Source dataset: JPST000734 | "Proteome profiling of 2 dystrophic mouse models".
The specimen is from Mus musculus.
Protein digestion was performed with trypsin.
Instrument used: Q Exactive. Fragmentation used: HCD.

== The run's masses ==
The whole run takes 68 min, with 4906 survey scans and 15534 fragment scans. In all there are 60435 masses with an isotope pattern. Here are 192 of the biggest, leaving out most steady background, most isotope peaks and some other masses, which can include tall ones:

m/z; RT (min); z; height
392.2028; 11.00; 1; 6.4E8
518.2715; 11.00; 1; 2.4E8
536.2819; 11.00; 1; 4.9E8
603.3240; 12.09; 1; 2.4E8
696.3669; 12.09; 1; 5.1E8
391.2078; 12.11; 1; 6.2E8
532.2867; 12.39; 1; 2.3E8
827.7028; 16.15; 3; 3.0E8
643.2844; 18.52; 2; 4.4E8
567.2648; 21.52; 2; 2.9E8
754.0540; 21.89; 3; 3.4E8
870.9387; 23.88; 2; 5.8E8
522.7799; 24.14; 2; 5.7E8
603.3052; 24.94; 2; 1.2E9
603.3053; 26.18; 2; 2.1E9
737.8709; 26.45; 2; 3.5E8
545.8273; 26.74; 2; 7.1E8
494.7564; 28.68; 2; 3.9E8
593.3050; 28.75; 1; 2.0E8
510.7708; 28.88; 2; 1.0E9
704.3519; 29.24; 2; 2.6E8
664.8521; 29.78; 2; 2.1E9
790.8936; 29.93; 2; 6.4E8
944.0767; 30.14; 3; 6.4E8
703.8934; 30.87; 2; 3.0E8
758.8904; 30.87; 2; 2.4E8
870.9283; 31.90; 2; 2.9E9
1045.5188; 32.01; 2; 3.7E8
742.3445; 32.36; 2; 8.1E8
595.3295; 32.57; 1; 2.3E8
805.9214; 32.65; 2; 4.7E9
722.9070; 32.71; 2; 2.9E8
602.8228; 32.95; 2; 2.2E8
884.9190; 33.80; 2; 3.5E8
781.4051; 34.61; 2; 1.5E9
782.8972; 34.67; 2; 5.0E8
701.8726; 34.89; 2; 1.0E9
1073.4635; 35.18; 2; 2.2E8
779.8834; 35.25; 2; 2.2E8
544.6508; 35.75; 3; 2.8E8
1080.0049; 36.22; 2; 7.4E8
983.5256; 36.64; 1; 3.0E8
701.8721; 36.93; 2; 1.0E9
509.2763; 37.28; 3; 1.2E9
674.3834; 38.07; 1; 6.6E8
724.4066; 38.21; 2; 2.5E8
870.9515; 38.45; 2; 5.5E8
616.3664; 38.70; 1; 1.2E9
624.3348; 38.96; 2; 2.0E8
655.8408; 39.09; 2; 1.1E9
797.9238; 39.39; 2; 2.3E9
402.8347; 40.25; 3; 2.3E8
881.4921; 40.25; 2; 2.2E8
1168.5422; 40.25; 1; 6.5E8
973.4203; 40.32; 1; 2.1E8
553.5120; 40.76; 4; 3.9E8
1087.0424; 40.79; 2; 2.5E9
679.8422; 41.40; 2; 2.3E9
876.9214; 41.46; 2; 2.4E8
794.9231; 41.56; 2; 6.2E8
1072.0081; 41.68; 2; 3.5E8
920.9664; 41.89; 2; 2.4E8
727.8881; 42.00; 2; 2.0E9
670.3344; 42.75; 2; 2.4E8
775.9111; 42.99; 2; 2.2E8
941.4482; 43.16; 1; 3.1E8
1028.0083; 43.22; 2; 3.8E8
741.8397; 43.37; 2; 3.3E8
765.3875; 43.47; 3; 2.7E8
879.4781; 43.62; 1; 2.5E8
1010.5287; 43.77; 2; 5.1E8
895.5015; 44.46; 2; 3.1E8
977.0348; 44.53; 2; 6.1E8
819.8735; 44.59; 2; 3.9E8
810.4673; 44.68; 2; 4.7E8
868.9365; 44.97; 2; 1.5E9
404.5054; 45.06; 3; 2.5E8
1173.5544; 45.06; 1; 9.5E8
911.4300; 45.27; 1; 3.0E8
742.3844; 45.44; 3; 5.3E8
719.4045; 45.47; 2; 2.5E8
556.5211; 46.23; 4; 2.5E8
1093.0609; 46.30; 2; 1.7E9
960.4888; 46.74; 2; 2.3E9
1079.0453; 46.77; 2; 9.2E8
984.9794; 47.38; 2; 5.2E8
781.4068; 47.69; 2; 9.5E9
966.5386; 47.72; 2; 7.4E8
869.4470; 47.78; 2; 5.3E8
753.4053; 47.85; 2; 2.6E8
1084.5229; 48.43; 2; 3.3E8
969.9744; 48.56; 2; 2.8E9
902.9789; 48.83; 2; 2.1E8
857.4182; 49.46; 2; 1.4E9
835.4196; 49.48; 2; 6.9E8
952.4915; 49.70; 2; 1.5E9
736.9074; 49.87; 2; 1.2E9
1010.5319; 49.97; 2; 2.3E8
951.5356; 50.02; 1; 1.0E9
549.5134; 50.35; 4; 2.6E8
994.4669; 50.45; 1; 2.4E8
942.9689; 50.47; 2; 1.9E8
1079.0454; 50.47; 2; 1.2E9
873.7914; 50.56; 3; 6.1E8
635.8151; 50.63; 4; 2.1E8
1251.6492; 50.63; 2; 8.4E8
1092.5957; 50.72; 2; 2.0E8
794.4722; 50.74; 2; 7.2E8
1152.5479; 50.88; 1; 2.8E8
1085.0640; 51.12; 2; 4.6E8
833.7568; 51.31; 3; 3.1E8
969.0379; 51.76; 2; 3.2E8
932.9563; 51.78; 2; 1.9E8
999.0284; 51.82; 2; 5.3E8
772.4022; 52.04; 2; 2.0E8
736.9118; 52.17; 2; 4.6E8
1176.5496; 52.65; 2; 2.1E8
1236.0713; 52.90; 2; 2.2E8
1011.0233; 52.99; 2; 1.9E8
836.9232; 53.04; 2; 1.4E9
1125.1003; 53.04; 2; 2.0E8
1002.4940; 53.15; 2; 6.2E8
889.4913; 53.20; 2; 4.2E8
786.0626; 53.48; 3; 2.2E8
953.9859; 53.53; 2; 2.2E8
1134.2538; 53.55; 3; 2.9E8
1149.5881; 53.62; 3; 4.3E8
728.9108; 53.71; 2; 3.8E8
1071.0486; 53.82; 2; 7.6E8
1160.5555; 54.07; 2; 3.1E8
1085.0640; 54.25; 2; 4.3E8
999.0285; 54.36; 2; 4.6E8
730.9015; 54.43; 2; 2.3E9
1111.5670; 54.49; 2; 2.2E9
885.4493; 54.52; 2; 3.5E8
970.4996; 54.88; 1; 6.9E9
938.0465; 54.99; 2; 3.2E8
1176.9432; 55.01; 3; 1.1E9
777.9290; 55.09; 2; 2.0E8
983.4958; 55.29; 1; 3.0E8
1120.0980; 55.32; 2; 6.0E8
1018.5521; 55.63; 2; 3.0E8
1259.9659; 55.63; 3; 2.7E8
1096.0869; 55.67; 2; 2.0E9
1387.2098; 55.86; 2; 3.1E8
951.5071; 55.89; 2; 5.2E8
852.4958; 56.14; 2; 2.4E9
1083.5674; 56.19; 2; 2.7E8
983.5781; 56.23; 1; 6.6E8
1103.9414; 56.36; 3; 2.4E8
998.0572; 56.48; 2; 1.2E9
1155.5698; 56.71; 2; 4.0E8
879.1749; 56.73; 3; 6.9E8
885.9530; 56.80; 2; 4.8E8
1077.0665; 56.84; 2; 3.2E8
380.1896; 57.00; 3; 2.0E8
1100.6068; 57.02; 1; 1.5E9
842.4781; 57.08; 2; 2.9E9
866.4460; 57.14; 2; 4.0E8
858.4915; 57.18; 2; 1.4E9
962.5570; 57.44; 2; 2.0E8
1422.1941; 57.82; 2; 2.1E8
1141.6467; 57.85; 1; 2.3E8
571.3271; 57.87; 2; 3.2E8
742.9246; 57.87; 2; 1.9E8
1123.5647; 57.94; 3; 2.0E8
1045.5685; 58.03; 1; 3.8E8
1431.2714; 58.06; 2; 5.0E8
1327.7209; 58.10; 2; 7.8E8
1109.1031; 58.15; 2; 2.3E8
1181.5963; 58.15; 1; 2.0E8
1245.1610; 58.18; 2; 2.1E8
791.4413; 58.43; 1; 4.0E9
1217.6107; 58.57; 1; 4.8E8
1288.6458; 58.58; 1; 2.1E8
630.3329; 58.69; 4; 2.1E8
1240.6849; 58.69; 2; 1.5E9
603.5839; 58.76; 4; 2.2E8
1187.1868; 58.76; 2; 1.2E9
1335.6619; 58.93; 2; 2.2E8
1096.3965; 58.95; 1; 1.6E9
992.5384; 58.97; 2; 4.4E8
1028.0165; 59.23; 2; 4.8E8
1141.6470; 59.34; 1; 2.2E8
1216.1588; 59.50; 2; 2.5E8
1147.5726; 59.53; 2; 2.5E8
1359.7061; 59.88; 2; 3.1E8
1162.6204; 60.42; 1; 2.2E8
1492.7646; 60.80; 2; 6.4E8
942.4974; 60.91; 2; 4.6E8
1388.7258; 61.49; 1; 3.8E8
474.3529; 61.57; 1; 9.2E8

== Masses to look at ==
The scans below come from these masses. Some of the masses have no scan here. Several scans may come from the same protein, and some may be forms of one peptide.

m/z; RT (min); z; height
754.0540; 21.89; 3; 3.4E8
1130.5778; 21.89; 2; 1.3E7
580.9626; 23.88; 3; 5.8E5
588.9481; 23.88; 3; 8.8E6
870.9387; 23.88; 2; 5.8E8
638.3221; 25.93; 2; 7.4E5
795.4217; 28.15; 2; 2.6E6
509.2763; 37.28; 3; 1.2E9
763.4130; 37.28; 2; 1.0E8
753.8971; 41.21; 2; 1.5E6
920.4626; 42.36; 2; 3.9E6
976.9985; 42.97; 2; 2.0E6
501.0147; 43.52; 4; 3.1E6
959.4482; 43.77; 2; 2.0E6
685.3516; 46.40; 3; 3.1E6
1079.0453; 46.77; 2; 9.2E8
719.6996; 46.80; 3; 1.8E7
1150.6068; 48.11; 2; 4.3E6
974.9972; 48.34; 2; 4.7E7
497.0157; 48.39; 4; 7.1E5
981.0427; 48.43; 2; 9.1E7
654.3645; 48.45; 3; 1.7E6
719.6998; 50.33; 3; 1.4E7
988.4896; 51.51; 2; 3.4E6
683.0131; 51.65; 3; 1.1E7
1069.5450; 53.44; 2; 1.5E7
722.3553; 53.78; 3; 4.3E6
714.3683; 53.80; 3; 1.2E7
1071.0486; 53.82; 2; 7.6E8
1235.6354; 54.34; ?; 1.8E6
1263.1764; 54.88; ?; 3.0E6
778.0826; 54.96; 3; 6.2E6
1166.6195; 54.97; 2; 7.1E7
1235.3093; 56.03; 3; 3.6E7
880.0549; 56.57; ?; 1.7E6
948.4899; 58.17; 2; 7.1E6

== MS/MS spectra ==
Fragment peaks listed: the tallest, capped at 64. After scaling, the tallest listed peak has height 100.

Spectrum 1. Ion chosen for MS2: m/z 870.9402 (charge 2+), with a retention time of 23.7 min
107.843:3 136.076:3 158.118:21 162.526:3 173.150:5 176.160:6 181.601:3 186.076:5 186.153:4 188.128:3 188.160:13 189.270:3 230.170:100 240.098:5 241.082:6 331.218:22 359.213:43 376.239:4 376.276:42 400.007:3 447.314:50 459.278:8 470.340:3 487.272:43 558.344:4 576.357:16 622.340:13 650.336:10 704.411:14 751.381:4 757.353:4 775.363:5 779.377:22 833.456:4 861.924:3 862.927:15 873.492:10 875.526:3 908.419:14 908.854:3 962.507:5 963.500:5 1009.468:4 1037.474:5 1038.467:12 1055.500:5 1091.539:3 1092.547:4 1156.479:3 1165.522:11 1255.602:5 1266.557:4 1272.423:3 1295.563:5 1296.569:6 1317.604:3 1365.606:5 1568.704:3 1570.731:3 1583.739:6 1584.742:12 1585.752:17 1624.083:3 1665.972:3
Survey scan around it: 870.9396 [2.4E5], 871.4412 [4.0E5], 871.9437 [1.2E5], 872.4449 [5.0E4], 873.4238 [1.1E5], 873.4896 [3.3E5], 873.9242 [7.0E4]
Proposed peptide: [TMT6plex]-EQYEEEQEAK[TMT6plex]
Match confidence: near certain
Protein: Myosin-4 (Myh4, Q5SX39) (or a close relative)
Marked peaks:
136.076	Y immonium
230.170	whole tag
331.218	a1+
359.213	b1+
376.276	y1+
447.314	y2+
459.278	a2+
487.272	b2+
558.344	y3-H2O+
576.357	y3+
622.340	a3+
650.336	b3+
704.411	y4+
751.381	a4+
779.377	b4+
833.456	y5+
908.419	b5+
962.507	y6+
1091.539	y7+
1165.522	b7+
1365.606	b9+

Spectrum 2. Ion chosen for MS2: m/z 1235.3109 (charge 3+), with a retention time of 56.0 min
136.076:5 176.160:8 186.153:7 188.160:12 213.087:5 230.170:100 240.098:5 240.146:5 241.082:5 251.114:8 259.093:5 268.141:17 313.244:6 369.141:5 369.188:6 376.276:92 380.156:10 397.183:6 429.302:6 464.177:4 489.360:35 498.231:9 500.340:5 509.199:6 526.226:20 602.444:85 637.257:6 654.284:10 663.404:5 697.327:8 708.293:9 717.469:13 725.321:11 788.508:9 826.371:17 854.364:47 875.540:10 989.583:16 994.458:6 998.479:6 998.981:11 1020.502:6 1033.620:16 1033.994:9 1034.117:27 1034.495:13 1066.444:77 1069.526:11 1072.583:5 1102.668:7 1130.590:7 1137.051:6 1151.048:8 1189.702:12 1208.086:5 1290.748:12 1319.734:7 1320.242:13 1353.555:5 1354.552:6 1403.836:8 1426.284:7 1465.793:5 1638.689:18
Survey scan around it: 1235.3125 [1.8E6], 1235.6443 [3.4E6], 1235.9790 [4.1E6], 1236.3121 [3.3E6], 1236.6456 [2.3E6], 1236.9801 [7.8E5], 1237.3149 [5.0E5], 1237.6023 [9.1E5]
Proposed peptide: [TMT6plex]-EEQAEPDGTEVADK[TMT6plex]AAYLTSLNSADLLK[TMT6plex] and a potassium ion in place of a proton (+37.956 Da), position not fixed by the fragments
Match confidence: very likely
Protein: Myosin-4 (Myh4, Q5SX39)
Marked peaks:
136.076	Y immonium
213.087	internal PD
230.170	whole tag
376.276	y1+
429.302	internal K[TMT6plex]A
489.360	y2+
500.340	internal K[TMT6plex]AA
602.444	y3+
663.404	internal K[TMT6plex]AAY
708.293	b4-NH3+
717.469	y4+
725.321	b4+
788.508	y5+
854.364	b5+
875.540	y6+
989.583	y7+
998.479	b14++
998.981	b14++ M+1
1033.620	y15++
1033.994	b15++
1034.117	y15++ M+1
1034.495	b15++ M+1
1066.444	b7+
1069.526	b16++
1102.668	y8+
1151.048	b17++
1189.702	y9+
1290.748	y10+
1319.734	y21++
1320.242	y21++ M+1
1353.555	b10+
1354.552	b10+ M+1
1403.836	y11+
1638.689	b13+

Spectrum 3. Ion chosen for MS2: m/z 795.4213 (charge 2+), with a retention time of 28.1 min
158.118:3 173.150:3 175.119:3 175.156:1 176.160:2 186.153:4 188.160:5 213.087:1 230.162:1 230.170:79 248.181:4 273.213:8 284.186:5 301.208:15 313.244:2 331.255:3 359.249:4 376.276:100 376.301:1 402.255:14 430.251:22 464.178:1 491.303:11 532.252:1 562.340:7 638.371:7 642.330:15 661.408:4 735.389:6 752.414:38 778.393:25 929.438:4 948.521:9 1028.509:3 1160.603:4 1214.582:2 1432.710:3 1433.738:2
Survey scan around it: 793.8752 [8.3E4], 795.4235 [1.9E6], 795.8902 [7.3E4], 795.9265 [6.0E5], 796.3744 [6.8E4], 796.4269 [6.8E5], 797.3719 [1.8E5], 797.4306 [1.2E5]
Proposed peptide: [TMT6plex]-AEPDGTEVADK[TMT6plex]
Match confidence: very likely
Protein: Myosin-4 (Myh4, Q5SX39) (or a close relative)
Marked peaks:
213.087	internal PD
230.170	whole tag
273.213	a1+
301.208	b1+
359.249	y1-NH3+
376.276	y1+
402.255	a2+
430.251	b2+
491.303	y2+
562.340	y3+
642.330	b4+
661.408	y4+
929.438	b7+
948.521	y7+
1028.509	b8+
1160.603	y9+
1214.582	b10+

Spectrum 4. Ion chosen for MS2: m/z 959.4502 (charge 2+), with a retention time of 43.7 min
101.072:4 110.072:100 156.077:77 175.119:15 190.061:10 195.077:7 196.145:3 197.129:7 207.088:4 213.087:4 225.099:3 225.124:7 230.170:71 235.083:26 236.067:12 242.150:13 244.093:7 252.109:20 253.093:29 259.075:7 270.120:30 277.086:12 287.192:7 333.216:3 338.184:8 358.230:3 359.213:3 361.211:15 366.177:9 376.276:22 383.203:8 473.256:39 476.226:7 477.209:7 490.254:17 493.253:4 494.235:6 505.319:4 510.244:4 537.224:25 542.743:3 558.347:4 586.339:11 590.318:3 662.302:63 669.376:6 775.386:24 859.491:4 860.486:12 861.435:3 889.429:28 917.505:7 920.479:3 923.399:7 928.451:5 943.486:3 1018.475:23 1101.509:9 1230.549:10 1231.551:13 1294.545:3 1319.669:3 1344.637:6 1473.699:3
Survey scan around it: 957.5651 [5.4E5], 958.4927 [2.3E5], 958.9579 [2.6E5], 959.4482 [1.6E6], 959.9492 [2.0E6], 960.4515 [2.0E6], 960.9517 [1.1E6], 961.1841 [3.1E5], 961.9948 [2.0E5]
Proposed peptide: [TMT6plex]-MEGDLNEM[Oxidation]EIQLNH
Match confidence: near certain
Protein: Myosin-4 (Myh4, Q5SX39) (or a close relative)
Marked peaks:
101.072	Q immonium
110.072	H immonium
156.077	y1+
230.170	whole tag
242.150	internal IQ
244.093	internal NE
252.109	y2-H2O+
253.093	y2-NH3+
259.075	internal EM[Oxidation]-H2O
270.120	y2+
277.086	internal EM[Oxidation]
333.216	a1+
361.211	b1+
366.177	y3-NH3+
383.203	y3+
490.254	b2+
493.253	y4-H2O+
494.235	y4-NH3+
662.302	b4+
775.386	b5+
861.435	a6+
889.429	b6+
1018.475	b7+
1101.509	b8-CH4SO+
1230.549	b9-CH4SO+
1231.551	b9-CH4SO+ M+1
1294.545	b9+

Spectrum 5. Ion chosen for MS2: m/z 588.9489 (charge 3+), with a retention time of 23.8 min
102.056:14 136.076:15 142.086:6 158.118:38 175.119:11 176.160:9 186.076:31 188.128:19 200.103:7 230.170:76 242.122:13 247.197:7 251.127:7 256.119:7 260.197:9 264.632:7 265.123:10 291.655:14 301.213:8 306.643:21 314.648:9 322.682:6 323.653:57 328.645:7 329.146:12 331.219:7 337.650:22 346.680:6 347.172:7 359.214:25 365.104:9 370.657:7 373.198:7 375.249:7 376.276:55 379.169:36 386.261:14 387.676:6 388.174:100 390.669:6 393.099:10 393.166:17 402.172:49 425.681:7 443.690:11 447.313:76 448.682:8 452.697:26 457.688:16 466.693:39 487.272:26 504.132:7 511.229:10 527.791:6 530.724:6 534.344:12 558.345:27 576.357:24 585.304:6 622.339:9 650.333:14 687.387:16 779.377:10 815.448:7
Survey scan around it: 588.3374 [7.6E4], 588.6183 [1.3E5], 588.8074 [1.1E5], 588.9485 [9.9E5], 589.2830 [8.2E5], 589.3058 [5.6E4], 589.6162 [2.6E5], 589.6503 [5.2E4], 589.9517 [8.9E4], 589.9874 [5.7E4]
Proposed peptide: unassigned

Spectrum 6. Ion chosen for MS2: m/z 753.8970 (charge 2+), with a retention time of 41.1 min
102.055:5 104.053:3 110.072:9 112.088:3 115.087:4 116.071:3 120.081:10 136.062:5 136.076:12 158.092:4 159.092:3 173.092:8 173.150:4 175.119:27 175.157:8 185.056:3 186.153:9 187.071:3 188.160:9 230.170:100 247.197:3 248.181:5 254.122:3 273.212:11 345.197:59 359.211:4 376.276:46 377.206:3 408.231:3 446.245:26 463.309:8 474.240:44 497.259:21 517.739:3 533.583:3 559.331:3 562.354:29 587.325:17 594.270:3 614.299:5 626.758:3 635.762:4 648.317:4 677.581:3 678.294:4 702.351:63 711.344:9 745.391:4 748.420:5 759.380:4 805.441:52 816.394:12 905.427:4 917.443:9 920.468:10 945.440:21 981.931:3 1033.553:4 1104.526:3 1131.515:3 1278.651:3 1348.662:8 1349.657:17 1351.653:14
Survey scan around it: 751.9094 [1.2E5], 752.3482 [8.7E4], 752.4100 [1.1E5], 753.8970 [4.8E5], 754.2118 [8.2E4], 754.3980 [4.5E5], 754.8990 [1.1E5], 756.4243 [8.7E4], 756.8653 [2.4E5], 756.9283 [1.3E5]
Proposed peptide: [TMT6plex]-DELDGGEWK[TMT6plex]
Match confidence: near certain
Protein: Integrin alpha-7 (Itga7, Q61738)
Marked peaks:
102.055	E immonium
159.092	W immonium
187.071	internal GE
230.170	whole tag
345.197	b1+
376.276	y1+
446.245	a2+
474.240	b2+
559.331	a3+
562.354	y2+
587.325	b3+
702.351	b4+
748.420	y4+
805.441	y5+
816.394	b6+
917.443	a7+
920.468	y6+
945.440	b7+
1033.553	y7+
1131.515	b8+

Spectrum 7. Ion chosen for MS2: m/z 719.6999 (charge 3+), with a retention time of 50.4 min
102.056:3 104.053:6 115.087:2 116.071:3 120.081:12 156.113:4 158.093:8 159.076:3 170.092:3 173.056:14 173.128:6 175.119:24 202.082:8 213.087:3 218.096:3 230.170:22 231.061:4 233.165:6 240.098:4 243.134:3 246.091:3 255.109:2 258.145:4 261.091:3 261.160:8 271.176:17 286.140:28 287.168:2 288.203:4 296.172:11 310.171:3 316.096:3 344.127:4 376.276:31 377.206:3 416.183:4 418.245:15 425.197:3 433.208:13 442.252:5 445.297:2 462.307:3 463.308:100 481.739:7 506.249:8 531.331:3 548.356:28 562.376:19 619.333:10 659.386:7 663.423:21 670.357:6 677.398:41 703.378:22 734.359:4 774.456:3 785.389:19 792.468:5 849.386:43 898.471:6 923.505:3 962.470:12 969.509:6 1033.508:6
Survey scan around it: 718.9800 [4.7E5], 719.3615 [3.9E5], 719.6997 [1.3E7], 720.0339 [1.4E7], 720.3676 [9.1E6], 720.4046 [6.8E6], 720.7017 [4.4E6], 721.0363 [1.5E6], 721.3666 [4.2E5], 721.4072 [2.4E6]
Proposed peptide: [TMT6plex]-M[Oxidation]EIDDLASNMETVSK[TMT6plex]
Match confidence: near certain
Protein: Myosin-4 (Myh4, Q5SX39)
Marked peaks:
102.056	E immonium
104.053	M immonium
159.076	internal AS
202.082	internal SN
218.096	internal NM-CO
230.170	whole tag
231.061	internal DD
243.134	internal EI
246.091	internal NM
261.091	internal ME
376.276	y1+
377.206	b1+
442.252	b2-CH4SO+
445.297	y2-H2O+
463.308	y2+
506.249	b2+
562.376	y3+
619.333	b3+
663.423	y4+
670.357	b4-CH4SO+
734.359	b4+
774.456	y5-H2O+
785.389	b5-CH4SO+
792.468	y5+
849.386	b5+
898.471	b6-CH4SO+
923.505	y6+
962.470	b6+
969.509	b7-CH4SO+
1033.508	b7+

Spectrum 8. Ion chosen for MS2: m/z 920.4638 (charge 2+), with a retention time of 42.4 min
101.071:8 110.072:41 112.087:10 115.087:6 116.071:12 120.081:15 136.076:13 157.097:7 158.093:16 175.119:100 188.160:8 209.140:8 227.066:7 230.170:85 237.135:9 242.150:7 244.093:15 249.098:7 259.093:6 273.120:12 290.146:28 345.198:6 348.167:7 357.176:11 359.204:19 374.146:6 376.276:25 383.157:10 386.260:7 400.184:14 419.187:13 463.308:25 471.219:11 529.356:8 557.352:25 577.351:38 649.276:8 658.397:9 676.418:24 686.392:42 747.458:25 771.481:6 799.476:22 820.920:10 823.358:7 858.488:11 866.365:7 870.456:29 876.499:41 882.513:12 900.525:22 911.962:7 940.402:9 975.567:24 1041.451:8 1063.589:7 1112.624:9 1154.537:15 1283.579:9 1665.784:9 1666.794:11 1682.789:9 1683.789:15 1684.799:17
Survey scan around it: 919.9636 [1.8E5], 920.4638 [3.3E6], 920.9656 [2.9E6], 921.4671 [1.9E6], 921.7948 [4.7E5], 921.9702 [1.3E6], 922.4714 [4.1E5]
Proposed peptide: [TMT6plex]-VK[Succinyl]ELTYQTEEDR
Match confidence: very likely
Protein: Myosin-4 (Myh4, Q5SX39) (or a close relative)
Marked peaks:
101.071	Q immonium
112.087	R-NH3 immonium
136.076	Y immonium
158.093	y1-NH3+
175.119	y1+
230.170	whole tag
273.120	y2-NH3+
290.146	y2+
419.187	y3+
529.356	a2+
557.352	b2+
649.276	y5+
658.397	a3+
686.392	b3+
771.481	a4+
799.476	b4+
882.513	b5-H2O+
900.525	b5+
940.402	y7+
1041.451	y8+
1063.589	b6+
1154.537	y9+
1283.579	y10+

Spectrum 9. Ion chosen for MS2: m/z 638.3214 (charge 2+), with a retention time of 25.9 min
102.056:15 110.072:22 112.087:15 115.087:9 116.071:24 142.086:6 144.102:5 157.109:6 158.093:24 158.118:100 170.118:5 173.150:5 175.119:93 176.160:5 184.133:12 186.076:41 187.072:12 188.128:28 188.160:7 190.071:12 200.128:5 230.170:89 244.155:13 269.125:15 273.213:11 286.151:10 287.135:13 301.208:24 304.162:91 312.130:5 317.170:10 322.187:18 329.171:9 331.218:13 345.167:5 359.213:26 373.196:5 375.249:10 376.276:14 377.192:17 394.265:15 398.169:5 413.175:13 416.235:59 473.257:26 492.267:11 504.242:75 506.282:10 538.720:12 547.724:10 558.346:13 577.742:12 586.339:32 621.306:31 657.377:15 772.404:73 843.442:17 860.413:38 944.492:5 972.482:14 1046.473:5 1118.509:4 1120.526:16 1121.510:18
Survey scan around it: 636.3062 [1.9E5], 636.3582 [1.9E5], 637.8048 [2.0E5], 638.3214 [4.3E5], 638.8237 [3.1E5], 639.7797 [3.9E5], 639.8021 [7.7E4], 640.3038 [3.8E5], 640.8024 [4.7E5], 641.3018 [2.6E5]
Proposed peptide: [TMT6plex]-ADGLADAEER
Match confidence: near certain
Protein: Myosin-4 (Myh4, Q5SX39)
Marked peaks:
102.056	E immonium
112.087	R-NH3 immonium
157.109	y1-H2O+
158.093	y1-NH3+
175.119	y1+
187.072	internal AD
230.170	whole tag
273.213	a1+
286.151	y2-H2O+
287.135	y2-NH3+
301.208	b1+
304.162	y2+
416.235	b2+
473.257	b3+
504.242	y4+
558.346	a4+
586.339	b4+
657.377	b5+
772.404	b6+
843.442	b7+
860.413	y8+
944.492	a8+
972.482	b8+

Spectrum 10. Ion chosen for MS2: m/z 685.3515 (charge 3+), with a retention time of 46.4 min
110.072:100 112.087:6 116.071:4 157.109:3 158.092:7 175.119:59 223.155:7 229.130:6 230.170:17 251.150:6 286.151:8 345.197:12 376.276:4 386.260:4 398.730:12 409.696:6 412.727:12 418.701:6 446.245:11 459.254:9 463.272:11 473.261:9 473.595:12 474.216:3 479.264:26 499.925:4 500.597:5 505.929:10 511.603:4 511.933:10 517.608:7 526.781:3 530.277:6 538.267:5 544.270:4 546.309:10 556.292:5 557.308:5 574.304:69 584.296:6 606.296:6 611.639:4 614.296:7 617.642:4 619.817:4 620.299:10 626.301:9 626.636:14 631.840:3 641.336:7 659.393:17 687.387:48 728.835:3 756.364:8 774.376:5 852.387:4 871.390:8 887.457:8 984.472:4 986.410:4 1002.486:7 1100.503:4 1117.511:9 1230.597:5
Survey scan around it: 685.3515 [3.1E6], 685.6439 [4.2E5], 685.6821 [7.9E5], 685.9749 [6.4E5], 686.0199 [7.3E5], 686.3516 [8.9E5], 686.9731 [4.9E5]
Proposed peptide: [TMT6plex]-DTQLHLDDALRGQDDL
Match confidence: near certain
Protein: Myosin-4 (Myh4, Q5SX39)
Marked peaks:
110.072	H immonium
112.087	R-NH3 immonium
223.155	internal LH-CO
230.170	whole tag
251.150	internal LH
345.197	b1+
412.727	b5++
446.245	b2+
479.264	internal LHLD
526.781	b7++
546.309	a3+
556.292	b3-H2O+
574.304	b3+
584.296	b8++
619.817	b9++
659.393	a4+
687.387	b4+
887.457	y8+
984.472	y9-H2O+
1002.486	y9+
1117.511	y10+
1230.597	y11+

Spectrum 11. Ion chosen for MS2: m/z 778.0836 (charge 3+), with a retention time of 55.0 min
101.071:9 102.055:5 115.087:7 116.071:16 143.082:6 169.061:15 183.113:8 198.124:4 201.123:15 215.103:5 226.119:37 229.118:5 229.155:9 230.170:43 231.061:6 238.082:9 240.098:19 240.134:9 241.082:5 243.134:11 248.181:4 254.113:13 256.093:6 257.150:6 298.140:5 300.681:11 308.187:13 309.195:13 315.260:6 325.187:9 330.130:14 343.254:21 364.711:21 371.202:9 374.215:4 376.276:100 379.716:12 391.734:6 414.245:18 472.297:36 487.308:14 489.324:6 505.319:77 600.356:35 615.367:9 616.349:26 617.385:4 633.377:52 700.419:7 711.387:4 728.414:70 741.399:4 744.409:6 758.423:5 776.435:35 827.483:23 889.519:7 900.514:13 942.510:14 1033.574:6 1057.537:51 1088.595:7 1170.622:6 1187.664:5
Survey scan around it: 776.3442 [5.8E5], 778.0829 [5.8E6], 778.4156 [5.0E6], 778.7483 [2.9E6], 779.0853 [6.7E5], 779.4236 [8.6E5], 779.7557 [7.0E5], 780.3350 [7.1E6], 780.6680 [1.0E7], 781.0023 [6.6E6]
Proposed peptide: [TMT6plex]-LEQQVDDLEGSLE[Methyl]QEK[TMT6plex]
Match confidence: very likely
Protein: Myosin-4 (Myh4, Q5SX39) (or a close relative)
Marked peaks:
101.071	Q immonium
102.055	E immonium
183.113	internal SL-H2O
201.123	internal SL
215.103	internal VD
229.118	internal DL
229.155	internal LE[Methyl]-CO
230.170	whole tag
231.061	internal DD
243.134	internal LE
257.150	internal LE[Methyl]
308.187	y3-H2O++
315.260	a1+
330.130	internal VDD
343.254	b1+
376.276	y1+
379.716	y4-H2O++
472.297	b2+
487.308	y2-H2O+
505.319	y2+
600.356	b3+
615.367	y3-H2O+
616.349	y3-NH3+
633.377	y3+
700.419	a4+
711.387	b4-NH3+
728.414	b4+
758.423	y4-H2O+
776.435	y4+
827.483	b5+
889.519	y5+
942.510	b6+
1033.574	y7+
1057.537	b7+
1170.622	b8+

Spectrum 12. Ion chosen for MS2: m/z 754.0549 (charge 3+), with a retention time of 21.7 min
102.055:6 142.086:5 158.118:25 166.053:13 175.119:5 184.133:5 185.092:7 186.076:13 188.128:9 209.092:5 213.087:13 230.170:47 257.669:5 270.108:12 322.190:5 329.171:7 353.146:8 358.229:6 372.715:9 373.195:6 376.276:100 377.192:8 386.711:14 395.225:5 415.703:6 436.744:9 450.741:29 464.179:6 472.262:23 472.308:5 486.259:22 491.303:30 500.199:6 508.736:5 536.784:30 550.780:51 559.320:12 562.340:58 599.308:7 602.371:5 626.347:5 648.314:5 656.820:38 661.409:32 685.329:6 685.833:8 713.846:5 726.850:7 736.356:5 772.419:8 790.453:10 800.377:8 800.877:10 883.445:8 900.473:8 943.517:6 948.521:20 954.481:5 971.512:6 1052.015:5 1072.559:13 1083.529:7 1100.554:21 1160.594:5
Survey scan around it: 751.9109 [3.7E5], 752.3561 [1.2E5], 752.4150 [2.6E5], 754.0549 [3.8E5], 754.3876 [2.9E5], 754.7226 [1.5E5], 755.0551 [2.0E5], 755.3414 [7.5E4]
Against scan 3, this peptide measures about 670.31 Da heavier. The peaks in common include scan 3's y1+, y2+, y3+, y4+, y7+ and y9+. Moved by the same mass: that scan's b1+ to 971.512 (b6+ here), b2+ to 1100.554 (b7+ here).
Proposed peptide: [TMT6plex]-QREEQAEPDGTEVADK[TMT6plex]
Match confidence: near certain
Protein: Myosin-4 (Myh4, Q5SX39) (or a close relative)
Marked peaks:
102.055	E immonium
185.092	internal PD-CO
213.087	internal PD
230.170	whole tag
257.669	b2++
270.108	internal PDG
322.190	b3++
358.229	b1+
376.276	y1+
386.711	b4++
450.741	b5++
486.259	b6++
491.303	y2+
500.199	internal PDGTE
550.780	b7++
562.340	y3+
599.308	b8++
626.347	b3-NH3+
656.820	b9++
661.409	y4+
685.329	b10++
685.833	b10++ M+1
726.850	b11-H2O++
736.356	y12-NH3++
772.419	b4+
790.453	y5+
800.377	b12++
800.877	y13-NH3++
883.445	b5-NH3+
900.473	b5+
943.517	a6+
948.521	y7+
954.481	b6-NH3+
971.512	b6+
1072.559	a7+
1083.529	b7-NH3+
1100.554	b7+
1160.594	y9+

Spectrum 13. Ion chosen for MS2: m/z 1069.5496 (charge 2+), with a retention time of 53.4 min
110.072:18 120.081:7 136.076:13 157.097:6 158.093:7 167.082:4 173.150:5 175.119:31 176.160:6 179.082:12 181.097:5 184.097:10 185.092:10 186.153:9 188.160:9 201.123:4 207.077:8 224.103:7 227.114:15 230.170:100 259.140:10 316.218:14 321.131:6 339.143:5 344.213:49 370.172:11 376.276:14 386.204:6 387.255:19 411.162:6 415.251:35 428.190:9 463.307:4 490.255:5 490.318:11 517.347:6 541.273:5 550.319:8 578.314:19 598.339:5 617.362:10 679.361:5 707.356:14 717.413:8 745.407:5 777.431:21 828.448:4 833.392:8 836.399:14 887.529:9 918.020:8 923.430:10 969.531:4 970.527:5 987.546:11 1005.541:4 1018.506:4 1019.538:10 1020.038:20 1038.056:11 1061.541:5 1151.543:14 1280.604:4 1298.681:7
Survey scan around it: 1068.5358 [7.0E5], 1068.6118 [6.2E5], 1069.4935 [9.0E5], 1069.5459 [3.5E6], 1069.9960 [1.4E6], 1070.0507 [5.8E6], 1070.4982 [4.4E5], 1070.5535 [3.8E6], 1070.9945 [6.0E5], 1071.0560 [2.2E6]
Proposed peptide: [TMT6plex]-NAYEESLDQLETLK[Succinyl]R
Match confidence: very likely
Protein: Myosin-4 (Myh4, Q5SX39) (or a close relative)
Marked peaks:
136.076	Y immonium
158.093	y1-NH3+
175.119	y1+
230.170	whole tag
316.218	a1+
344.213	b1+
386.204	y2-NH3+
387.255	a2+
415.251	b2+
550.319	a3+
578.314	b3+
617.362	y4+
679.361	a4+
707.356	b4+
836.399	b5+
923.430	b6+
969.531	y7-H2O+
970.527	y7-NH3+
987.546	y7+
1018.506	b7-H2O+
1151.543	b8+

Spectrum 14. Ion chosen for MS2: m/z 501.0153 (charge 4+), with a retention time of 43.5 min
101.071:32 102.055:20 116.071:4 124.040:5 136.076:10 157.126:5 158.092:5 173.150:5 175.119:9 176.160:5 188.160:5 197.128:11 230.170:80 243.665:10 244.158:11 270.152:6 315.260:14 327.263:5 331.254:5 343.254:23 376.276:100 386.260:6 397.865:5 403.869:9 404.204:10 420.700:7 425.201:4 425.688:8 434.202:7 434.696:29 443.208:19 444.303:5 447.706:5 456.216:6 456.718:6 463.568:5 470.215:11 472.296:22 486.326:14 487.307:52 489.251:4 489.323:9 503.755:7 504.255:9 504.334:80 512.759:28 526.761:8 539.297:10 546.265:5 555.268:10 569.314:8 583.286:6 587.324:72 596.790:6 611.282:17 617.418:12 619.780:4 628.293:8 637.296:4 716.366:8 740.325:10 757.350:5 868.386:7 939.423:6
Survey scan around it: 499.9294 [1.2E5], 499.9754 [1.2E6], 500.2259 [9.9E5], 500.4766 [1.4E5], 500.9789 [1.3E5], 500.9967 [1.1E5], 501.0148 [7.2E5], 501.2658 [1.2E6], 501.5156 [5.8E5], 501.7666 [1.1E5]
Proposed peptide: [TMT6plex]-IEDEQALGM[Oxidation]QLQK[TMT6plex] with an aluminium ion in place of three protons (+23.958 Da) (unlocalised)
Match confidence: very likely
Protein: Myosin-4 (Myh4, Q5SX39) (or a close relative)
Marked peaks:
101.071	Q immonium
102.055	E immonium
230.170	whole tag
244.158	y2-NH3++
315.260	a1+
343.254	b1+
376.276	y1+
444.303	a2+
472.296	b2+
486.326	y2-H2O+
487.307	y2-NH3+
504.334	y2+
569.314	b3-H2O+
587.324	b3+
617.418	y3+
740.325	b4+
868.386	b5+
939.423	b6+

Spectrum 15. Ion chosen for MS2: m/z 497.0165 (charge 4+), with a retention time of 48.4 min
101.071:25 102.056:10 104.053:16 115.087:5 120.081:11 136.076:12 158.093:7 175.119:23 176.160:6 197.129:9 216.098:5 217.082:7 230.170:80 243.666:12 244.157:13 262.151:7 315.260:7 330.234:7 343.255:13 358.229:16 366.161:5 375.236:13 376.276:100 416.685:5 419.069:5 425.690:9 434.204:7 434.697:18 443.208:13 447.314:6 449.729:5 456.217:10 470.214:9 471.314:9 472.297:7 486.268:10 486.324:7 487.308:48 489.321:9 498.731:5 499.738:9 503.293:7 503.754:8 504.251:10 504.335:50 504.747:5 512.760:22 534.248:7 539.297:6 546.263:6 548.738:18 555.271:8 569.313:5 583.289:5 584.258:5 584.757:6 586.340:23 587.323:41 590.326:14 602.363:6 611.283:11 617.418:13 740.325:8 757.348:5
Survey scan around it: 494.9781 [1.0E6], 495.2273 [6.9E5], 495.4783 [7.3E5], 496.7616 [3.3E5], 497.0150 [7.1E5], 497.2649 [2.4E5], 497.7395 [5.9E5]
Relative to scan 14, this peptide measures about 16.00 Da lighter. Shared peaks include that scan's b1+, b2+, b3+, b4+, y1+, y2+ and y3+.
Proposed peptide: [TMT6plex]-IEDEQALGMQLQK[TMT6plex] with an aluminium ion in place of three protons (+23.958 Da) (unlocalised)
Match confidence: very likely
Protein: Myosin-4 (Myh4, Q5SX39) (or a close relative)
Marked peaks:
101.071	Q immonium
102.056	E immonium
104.053	M immonium
230.170	whole tag
244.157	y2-NH3++
315.260	a1+
343.255	b1+
376.276	y1+
472.297	b2+
486.324	y2-H2O+
487.308	y2-NH3+
504.335	y2+
569.313	b3-H2O+
587.323	b3+
617.418	y3+
740.325	b4+

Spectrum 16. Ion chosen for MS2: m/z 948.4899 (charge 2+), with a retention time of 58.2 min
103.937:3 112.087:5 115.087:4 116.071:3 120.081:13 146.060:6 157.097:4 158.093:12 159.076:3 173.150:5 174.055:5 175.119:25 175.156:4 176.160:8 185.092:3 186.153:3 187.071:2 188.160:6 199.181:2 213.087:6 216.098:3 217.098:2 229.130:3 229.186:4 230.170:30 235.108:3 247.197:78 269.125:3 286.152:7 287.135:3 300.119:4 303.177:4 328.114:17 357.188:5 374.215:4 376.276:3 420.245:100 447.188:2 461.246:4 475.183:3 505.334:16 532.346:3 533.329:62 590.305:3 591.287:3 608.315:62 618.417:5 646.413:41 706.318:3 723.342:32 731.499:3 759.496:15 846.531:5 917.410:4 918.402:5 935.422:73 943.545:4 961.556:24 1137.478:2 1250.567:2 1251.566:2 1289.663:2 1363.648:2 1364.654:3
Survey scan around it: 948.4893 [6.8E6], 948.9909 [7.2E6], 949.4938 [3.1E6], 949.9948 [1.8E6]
Proposed peptide: [TMT6plex]-W[Trp->Kynurenin]LLLSDPDDFSAGAR
Match confidence: very likely
Protein: Dysferlin (Dysf, Q9ESD7)
Marked peaks:
112.087	R-NH3 immonium
120.081	F immonium
158.093	y1-NH3+
159.076	internal SA
175.119	y1+
185.092	internal DP-CO
213.087	internal DP
216.098	internal SAG
217.098	internal FS-H2O
229.130	y2-NH3+
230.170	whole tag
235.108	internal FS
286.152	y3-NH3+
287.135	internal SAGA
300.119	internal SDP
303.177	y3+
328.114	internal DPD
357.188	y4-NH3+
374.215	y4+
420.245	b1+
461.246	y5+
475.183	internal PDDF
505.334	a2+
533.329	b2+
590.305	y6-H2O+
591.287	y6-NH3+
608.315	y6+
618.417	a3+
646.413	b3+
706.318	y7-NH3+
723.342	y7+
731.499	a4+
759.496	b4+
846.531	b5+
917.410	y9-H2O+
918.402	y9-NH3+
935.422	y9+
943.545	b6-H2O+
961.556	b6+
1137.478	y11+
1250.567	y12+
1251.566	y12+ M+1
1363.648	y13+
1364.654	y13+ M+1

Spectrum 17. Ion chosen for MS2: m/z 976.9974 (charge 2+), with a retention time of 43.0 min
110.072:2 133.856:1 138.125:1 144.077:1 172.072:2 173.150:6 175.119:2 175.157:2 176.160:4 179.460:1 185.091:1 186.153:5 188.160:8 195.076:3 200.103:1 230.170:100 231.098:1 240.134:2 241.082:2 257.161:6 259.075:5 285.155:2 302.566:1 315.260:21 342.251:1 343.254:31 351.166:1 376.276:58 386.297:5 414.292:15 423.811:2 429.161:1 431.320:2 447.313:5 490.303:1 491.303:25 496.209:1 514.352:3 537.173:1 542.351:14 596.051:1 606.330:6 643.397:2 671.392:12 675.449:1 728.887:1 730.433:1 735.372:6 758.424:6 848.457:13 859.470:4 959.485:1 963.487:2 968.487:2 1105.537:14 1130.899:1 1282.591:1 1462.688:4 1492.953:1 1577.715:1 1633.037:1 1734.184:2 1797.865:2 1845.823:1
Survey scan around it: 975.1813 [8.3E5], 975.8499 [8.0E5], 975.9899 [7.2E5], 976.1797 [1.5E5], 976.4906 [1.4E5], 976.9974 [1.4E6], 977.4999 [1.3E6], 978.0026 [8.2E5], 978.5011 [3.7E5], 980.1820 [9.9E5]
Proposed peptide: [TMT6plex]-LAQESTMDIEN[Deamidated]DK[TMT6plex]
Match confidence: near certain
Protein: Myosin-4 (Myh4, Q5SX39) (or a close relative)
Marked peaks:
200.103	internal AQ
230.170	whole tag
315.260	a1+
343.254	b1+
376.276	y1+
386.297	a2+
414.292	b2+
491.303	y2+
514.352	a3+
542.351	b3+
606.330	y3+
643.397	a4+
671.392	b4+
730.433	a5+
735.372	y4+
758.424	b5+
848.457	y5+
859.470	b6+
963.487	y6+
968.487	p-NH3++
1105.537	b8+
1462.688	b11+
1577.715	b12+

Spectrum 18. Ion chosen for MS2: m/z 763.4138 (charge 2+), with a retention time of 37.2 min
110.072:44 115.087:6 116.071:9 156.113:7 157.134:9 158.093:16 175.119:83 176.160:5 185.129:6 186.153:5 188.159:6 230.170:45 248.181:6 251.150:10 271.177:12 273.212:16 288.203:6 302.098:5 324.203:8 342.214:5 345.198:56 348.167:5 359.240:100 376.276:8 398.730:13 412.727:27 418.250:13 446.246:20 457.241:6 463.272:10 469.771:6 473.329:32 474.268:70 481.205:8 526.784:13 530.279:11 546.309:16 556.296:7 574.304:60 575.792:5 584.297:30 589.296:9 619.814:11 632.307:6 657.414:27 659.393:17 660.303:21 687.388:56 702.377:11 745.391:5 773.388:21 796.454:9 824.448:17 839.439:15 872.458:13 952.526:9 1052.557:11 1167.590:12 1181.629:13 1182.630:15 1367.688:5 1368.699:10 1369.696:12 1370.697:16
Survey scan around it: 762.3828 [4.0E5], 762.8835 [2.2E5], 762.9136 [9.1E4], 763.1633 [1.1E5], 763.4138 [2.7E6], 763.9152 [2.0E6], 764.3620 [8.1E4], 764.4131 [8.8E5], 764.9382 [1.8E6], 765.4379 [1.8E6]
Against scan 10, this peptide measures about 528.22 Da lighter. Recurring here: that scan's b1+, b2+, b3+, b4+, b5++, b7++, b8++ and b9++. Shifted by that mass: scan 10's y8+ to 359.240 (y3+ here), y9+ to 474.268 (y4+ here), y10+ to 589.296 (y5+ here), y11+ to 702.377 (y6+ here).
Proposed peptide: [TMT6plex]-DTQLHLDDALR
Match confidence: near certain
Protein: Myosin-4 (Myh4, Q5SX39) (or a close relative)
Marked peaks:
110.072	H immonium
157.134	internal AL-CO
158.093	y1-NH3+
175.119	y1+
185.129	internal AL
230.170	whole tag
251.150	internal LH
271.177	y2-NH3+
288.203	y2+
302.098	internal DDA
342.214	y3-NH3+
345.198	b1+
359.240	y3+
412.727	b5++
418.250	a2+
446.246	b2+
457.241	y4-NH3+
474.268	y4+
481.205	internal HLDD
526.784	b7++
546.309	a3+
556.296	b3-H2O+
574.304	b3+
584.297	b8++
589.296	y5+
619.814	b9++
659.393	a4+
687.388	b4+
702.377	y6+
796.454	a5+
824.448	b5+
839.439	y7+
952.526	y8+
1052.557	b7+
1167.590	b8+
1181.629	y10+
1182.630	y10+ M+1

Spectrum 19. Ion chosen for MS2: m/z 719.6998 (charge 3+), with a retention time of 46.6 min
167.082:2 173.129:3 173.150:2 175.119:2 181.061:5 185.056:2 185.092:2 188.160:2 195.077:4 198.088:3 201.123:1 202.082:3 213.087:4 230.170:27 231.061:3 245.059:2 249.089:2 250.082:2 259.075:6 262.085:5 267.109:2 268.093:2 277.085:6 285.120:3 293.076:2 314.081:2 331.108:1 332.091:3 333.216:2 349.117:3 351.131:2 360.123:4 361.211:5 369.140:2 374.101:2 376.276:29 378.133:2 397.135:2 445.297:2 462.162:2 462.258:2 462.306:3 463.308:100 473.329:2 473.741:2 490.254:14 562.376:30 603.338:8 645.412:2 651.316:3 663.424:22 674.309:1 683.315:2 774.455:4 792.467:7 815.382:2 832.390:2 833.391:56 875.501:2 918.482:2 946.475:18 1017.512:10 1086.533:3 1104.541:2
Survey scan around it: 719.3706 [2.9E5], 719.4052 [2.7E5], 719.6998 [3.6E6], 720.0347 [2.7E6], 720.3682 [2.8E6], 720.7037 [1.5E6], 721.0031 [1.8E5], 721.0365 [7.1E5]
The same precursor as scan 7, but 4 min earlier. A modification may sit on another residue here, which would move the fragments between the two sites. The peaks in common include that scan's y1+, y2+, y3+, y4+ and y5+.
Proposed peptide: [TMT6plex]-MEIDDLASNM[Oxidation]ETVSK[TMT6plex]
Match confidence: near certain
Protein: Myosin-4 (Myh4, Q5SX39)
Marked peaks:
173.129	internal TV-CO
201.123	internal TV
202.082	internal SN
230.170	whole tag
231.061	internal DD
249.089	internal M[Oxidation]E-CO
259.075	internal M[Oxidation]E-H2O
262.085	internal NM[Oxidation]
277.085	internal M[Oxidation]E
331.108	internal SNM[Oxidation]-H2O
333.216	a1+
349.117	internal SNM[Oxidation]
360.123	internal M[Oxidation]ET-H2O
361.211	b1+
376.276	y1+
378.133	internal M[Oxidation]ET
445.297	y2-H2O+
462.258	a2+
463.308	y2+
490.254	b2+
562.376	y3+
603.338	b3+
645.412	y4-H2O+
663.424	y4+
774.455	y5-H2O+
792.467	y5+
815.382	b5-H2O+
833.391	b5+
875.501	y6-CH4SO+
918.482	a6+
946.475	b6+
1017.512	b7+
1086.533	b8-H2O+
1104.541	b8+

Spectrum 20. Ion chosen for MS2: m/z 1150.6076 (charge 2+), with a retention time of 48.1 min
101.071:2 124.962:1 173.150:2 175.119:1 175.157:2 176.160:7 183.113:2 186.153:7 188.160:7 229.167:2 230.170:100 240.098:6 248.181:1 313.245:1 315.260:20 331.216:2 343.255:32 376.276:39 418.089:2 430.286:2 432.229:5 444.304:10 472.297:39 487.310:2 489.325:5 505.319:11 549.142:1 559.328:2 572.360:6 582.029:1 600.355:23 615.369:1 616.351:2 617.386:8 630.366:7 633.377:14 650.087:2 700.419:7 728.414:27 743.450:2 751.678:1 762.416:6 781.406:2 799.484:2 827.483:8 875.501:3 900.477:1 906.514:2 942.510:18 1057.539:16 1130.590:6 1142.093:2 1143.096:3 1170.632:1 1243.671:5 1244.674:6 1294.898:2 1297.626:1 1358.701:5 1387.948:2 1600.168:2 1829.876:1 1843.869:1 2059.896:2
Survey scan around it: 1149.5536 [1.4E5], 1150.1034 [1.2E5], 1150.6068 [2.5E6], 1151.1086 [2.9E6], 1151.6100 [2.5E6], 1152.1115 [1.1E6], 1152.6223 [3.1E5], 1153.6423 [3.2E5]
Relative to scan 11, the neutral mass is about 32.03 Da lighter. Shared peaks include scan 11's b3+, b4+, b5+, b6+, b7+, y1+, y2+ and y3+.
Proposed peptide: [TMT6plex]-LEQQVDDLEGS[Dehydrated]LEQEK[TMT6plex]
Match confidence: toss-up
Other candidates: [TMT6plex]-LEQQVDDLE[Dehydrated]GSLEQEK[TMT6plex] [long shot]
Protein: Myosin-4 (Myh4, Q5SX39) (or a close relative)
Marked peaks, taking the likeliest candidate:
101.071	Q immonium
183.113	internal S[Dehydrated]L
230.170	whole tag
315.260	a1+
343.255	b1+
376.276	y1+
444.304	a2+
472.297	b2+
487.310	y2-H2O+
505.319	y2+
572.360	a3+
600.355	b3+
615.369	y3-H2O+
616.351	y3-NH3+
633.377	y3+
700.419	a4+
728.414	b4+
762.416	y4+
799.484	a5+
827.483	b5+
875.501	y5+
942.510	b6+
1057.539	b7+
1130.590	y8+
1142.093	p-NH3++
1243.671	y9+
1244.674	y9+ M+1
1358.701	y10+

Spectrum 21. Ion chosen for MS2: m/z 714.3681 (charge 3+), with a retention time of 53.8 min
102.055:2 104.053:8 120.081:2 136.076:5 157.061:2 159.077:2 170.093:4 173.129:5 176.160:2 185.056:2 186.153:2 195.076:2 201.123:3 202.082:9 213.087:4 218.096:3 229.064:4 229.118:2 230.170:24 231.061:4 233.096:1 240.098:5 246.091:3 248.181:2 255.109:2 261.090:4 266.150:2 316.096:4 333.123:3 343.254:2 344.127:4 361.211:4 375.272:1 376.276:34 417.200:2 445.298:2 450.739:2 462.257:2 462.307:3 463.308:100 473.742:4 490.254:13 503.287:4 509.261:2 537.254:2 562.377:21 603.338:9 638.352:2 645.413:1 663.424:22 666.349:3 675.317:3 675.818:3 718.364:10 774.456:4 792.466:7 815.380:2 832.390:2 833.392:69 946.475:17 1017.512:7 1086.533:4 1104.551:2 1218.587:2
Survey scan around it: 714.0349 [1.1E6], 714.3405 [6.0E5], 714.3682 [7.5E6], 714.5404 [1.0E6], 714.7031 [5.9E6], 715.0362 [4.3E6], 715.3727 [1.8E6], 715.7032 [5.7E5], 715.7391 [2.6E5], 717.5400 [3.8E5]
Relative to scan 19, the neutral mass is about 16.00 Da lighter. Recurring here: scan 19's b6+, b7+, b8+, y1+, y2+, y3+, y4+ and y5+.
Proposed peptide: [TMT6plex]-MEIDDLASNMETVSK[TMT6plex]
Match confidence: near certain
Protein: Myosin-4 (Myh4, Q5SX39)
Marked peaks:
102.055	E immonium
104.053	M immonium
159.077	internal AS
173.129	internal TV-CO
201.123	internal TV
202.082	internal SN
218.096	internal NM-CO
229.118	internal ID
230.170	whole tag
231.061	internal DD
233.096	internal ME-CO
246.091	internal NM
261.090	internal ME
333.123	internal SNM
361.211	b1+
376.276	y1+
417.200	internal ETVS
445.298	y2-H2O+
462.257	y6++
463.308	y2+
490.254	b2+
562.377	y3+
603.338	b3+
645.413	y4-H2O+
663.424	y4+
718.364	b4+
774.456	y5-H2O+
792.466	y5+
815.380	b5-H2O+
833.392	b5+
946.475	b6+
1017.512	b7+
1086.533	b8-H2O+
1104.551	b8+
1218.587	b9+

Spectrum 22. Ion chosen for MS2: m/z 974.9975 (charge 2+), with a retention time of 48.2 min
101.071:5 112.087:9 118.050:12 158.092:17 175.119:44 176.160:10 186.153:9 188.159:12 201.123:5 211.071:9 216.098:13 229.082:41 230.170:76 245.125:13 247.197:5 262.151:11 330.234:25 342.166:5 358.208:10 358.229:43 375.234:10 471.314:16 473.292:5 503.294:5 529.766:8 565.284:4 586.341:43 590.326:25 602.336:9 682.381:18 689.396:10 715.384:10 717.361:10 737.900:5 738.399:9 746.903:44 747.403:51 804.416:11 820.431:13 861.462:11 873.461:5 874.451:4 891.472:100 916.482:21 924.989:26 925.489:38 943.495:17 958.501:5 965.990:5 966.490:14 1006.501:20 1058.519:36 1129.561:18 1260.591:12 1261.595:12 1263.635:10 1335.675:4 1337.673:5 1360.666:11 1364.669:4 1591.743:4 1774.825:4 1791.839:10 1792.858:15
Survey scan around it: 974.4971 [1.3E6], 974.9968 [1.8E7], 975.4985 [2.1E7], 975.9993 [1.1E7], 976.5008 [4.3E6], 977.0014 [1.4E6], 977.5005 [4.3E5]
Proposed peptide: [TMT6plex]-QLDEK[Succinyl]DAMVSQLSR
Match confidence: very likely
Protein: Myosin-4 (Myh4, Q5SX39)
Marked peaks:
101.071	Q immonium
112.087	R-NH3 immonium
158.092	y1-NH3+
175.119	y1+
201.123	internal LS
216.098	internal SQ
230.170	whole tag
245.125	y2-NH3+
262.151	y2+
330.234	a1+
358.208	y3-NH3+
358.229	b1+
375.234	y3+
471.314	b2+
503.294	y4+
565.284	b7++
586.341	b3+
590.326	y5+
689.396	y6+
715.384	b4+
820.431	y7+
873.461	y8-H2O+
874.451	y8-NH3+
891.472	y8+
925.489	b5-H2O+
943.495	b5+
965.990	p-H2O++
966.490	p-NH3++
1006.501	y9+
1058.519	b6+
1129.561	b7+
1260.591	b8+
1261.595	b8+ M+1

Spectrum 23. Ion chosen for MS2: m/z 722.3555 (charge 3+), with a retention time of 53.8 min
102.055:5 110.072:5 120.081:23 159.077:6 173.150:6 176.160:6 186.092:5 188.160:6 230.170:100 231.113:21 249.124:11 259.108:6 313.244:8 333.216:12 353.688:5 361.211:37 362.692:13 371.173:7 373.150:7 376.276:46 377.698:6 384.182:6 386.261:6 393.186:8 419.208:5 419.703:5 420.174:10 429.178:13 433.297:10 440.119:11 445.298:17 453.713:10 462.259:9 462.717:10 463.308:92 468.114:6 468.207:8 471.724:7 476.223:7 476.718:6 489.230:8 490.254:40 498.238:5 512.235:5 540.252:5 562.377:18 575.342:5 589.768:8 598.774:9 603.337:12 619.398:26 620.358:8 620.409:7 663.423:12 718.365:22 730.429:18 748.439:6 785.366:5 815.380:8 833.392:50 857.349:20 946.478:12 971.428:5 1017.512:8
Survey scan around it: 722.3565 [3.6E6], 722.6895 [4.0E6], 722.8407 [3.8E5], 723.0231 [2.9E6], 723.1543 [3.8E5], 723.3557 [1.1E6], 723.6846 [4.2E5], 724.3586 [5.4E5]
Proposed peptide: not identified

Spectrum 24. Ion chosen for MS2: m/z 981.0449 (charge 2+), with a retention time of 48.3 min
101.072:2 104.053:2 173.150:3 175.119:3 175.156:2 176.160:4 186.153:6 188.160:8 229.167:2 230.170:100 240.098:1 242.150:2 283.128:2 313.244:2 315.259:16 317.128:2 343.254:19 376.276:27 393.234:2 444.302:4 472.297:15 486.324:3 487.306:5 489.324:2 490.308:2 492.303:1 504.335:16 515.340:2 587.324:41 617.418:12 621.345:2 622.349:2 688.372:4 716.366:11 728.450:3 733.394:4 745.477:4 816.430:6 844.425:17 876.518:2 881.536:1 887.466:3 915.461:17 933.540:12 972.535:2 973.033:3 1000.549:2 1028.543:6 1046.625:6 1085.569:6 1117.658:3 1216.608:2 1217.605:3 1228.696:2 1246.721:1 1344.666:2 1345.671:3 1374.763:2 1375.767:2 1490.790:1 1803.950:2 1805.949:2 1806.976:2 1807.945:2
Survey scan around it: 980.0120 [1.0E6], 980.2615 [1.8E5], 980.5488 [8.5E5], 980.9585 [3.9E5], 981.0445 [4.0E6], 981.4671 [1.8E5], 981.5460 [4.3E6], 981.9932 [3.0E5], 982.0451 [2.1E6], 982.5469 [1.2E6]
Compared with scan 15, the neutral mass is about 23.96 Da lighter. The peaks in common include that scan's b1+, b2+, b3+, y1+, y2+ and y3+. Shifted by that mass: that scan's b4+ to 716.366.
Proposed peptide: [TMT6plex]-IEDEQALGMQLQK[TMT6plex]
Match confidence: near certain
Protein: Myosin-4 (Myh4, Q5SX39) (or a close relative)
Marked peaks:
101.072	Q immonium
104.053	M immonium
230.170	whole tag
242.150	internal QL
315.259	a1+
317.128	internal GMQ
343.254	b1+
376.276	y1+
444.302	a2+
472.297	b2+
486.324	y2-H2O+
487.306	y2-NH3+
504.335	y2+
587.324	b3+
617.418	y3+
688.372	a4+
716.366	b4+
728.450	y4-NH3+
745.477	y4+
816.430	a5+
844.425	b5+
876.518	y5+
887.466	a6+
915.461	b6+
933.540	y6+
972.535	p-NH3++
973.033	p-NH3++ M+1
1000.549	a7+
1028.543	b7+
1046.625	y7+
1085.569	b8+
1117.658	y8+
1216.608	b9+
1217.605	b9+ M+1
1228.696	y9-NH3+
1344.666	b10+
1374.763	y10+
1375.767	y10+ M+1

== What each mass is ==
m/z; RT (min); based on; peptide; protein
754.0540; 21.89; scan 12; [TMT6plex]-QREEQAEPDGTEVADK[TMT6plex]; Myh4 (or a close relative)
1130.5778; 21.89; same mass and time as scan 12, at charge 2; [TMT6plex]-QREEQAEPDGTEVADK[TMT6plex]; Myh4 (or a close relative)
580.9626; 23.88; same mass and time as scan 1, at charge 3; [TMT6plex]-EQYEEEQEAK[TMT6plex]; Myh4 (or a close relative)
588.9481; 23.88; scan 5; no label; -
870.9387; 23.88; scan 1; [TMT6plex]-EQYEEEQEAK[TMT6plex]; Myh4 (or a close relative)
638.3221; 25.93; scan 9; [TMT6plex]-ADGLADAEER; Myh4
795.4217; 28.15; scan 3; [TMT6plex]-AEPDGTEVADK[TMT6plex]; Myh4 (or a close relative)
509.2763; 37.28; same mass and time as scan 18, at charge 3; [TMT6plex]-DTQLHLDDALR; Myh4 (or a close relative)
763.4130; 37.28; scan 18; [TMT6plex]-DTQLHLDDALR; Myh4 (or a close relative)
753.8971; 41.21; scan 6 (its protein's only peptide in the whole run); [TMT6plex]-DELDGGEWK[TMT6plex]; Itga7 (rests on one peptide)
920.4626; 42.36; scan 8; [TMT6plex]-VK[Succinyl]ELTYQTEEDR; Myh4 (or a close relative)
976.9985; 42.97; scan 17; [TMT6plex]-LAQESTMDIEN[Deamidated]DK[TMT6plex]; Myh4 (or a close relative)
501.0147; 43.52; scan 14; [TMT6plex]-IEDEQALGM[Oxidation]QLQK[TMT6plex], carrying an aluminium ion in place of three protons (+23.958 Da) at an undetermined site; Myh4 (or a close relative)
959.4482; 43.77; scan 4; [TMT6plex]-MEGDLNEM[Oxidation]EIQLNH; Myh4 (or a close relative)
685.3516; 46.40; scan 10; [TMT6plex]-DTQLHLDDALRGQDDL; Myh4
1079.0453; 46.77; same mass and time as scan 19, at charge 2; [TMT6plex]-MEIDDLASNM[Oxidation]ETVSK[TMT6plex]; Myh4
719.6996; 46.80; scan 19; [TMT6plex]-MEIDDLASNM[Oxidation]ETVSK[TMT6plex]; Myh4
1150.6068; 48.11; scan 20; [TMT6plex]-LEQQVDDLEGS[Dehydrated]LEQEK[TMT6plex] (site uncertain); Myh4 (or a close relative)
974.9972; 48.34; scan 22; [TMT6plex]-QLDEK[Succinyl]DAMVSQLSR; Myh4
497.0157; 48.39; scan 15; [TMT6plex]-IEDEQALGMQLQK[TMT6plex], carrying an aluminium ion in place of three protons (+23.958 Da) at an undetermined site; Myh4 (or a close relative)
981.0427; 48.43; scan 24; [TMT6plex]-IEDEQALGMQLQK[TMT6plex]; Myh4 (or a close relative)
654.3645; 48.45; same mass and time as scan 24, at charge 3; [TMT6plex]-IEDEQALGMQLQK[TMT6plex]; Myh4 (or a close relative)
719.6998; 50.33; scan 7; [TMT6plex]-M[Oxidation]EIDDLASNMETVSK[TMT6plex]; Myh4
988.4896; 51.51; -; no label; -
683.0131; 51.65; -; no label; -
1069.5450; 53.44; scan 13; [TMT6plex]-NAYEESLDQLETLK[Succinyl]R; Myh4 (or a close relative)
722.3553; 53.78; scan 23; no label; -
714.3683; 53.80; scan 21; [TMT6plex]-MEIDDLASNMETVSK[TMT6plex]; Myh4
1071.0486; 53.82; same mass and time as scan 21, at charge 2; [TMT6plex]-MEIDDLASNMETVSK[TMT6plex]; Myh4
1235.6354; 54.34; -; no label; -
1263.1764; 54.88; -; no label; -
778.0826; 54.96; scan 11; [TMT6plex]-LEQQVDDLEGSLE[Methyl]QEK[TMT6plex]; Myh4 (or a close relative)
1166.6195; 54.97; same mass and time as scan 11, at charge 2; [TMT6plex]-LEQQVDDLEGSLE[Methyl]QEK[TMT6plex]; Myh4 (or a close relative)
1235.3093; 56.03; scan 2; [TMT6plex]-EEQAEPDGTEVADK[TMT6plex]AAYLTSLNSADLLK[TMT6plex] and a potassium ion in place of a proton (+37.956 Da), position not fixed by the fragments; Myh4
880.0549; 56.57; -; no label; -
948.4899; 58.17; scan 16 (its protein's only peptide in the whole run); [TMT6plex]-W[Trp->Kynurenin]LLLSDPDDFSAGAR; Dysf (rests on one peptide)

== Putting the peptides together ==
- Scans 1, 2, 3, 4, 7, 8, 9, 10, 11, 12, 13, 14, 15, 17, 18, 19, 20, 21, 22 and 24: 15 peptides of Myosin-4 (Myh4, Q5SX39). These scans cover residues 371-400, 899-908, 1031-1046, 1065-1077, 1098-1110, 1230-1244, 1294-1307, 1349-1358, 1490-1504, 1622-1635, 1656-1671 and 1851-1862 of its 1939 residues. 10 of the peptides could also come from a close relative.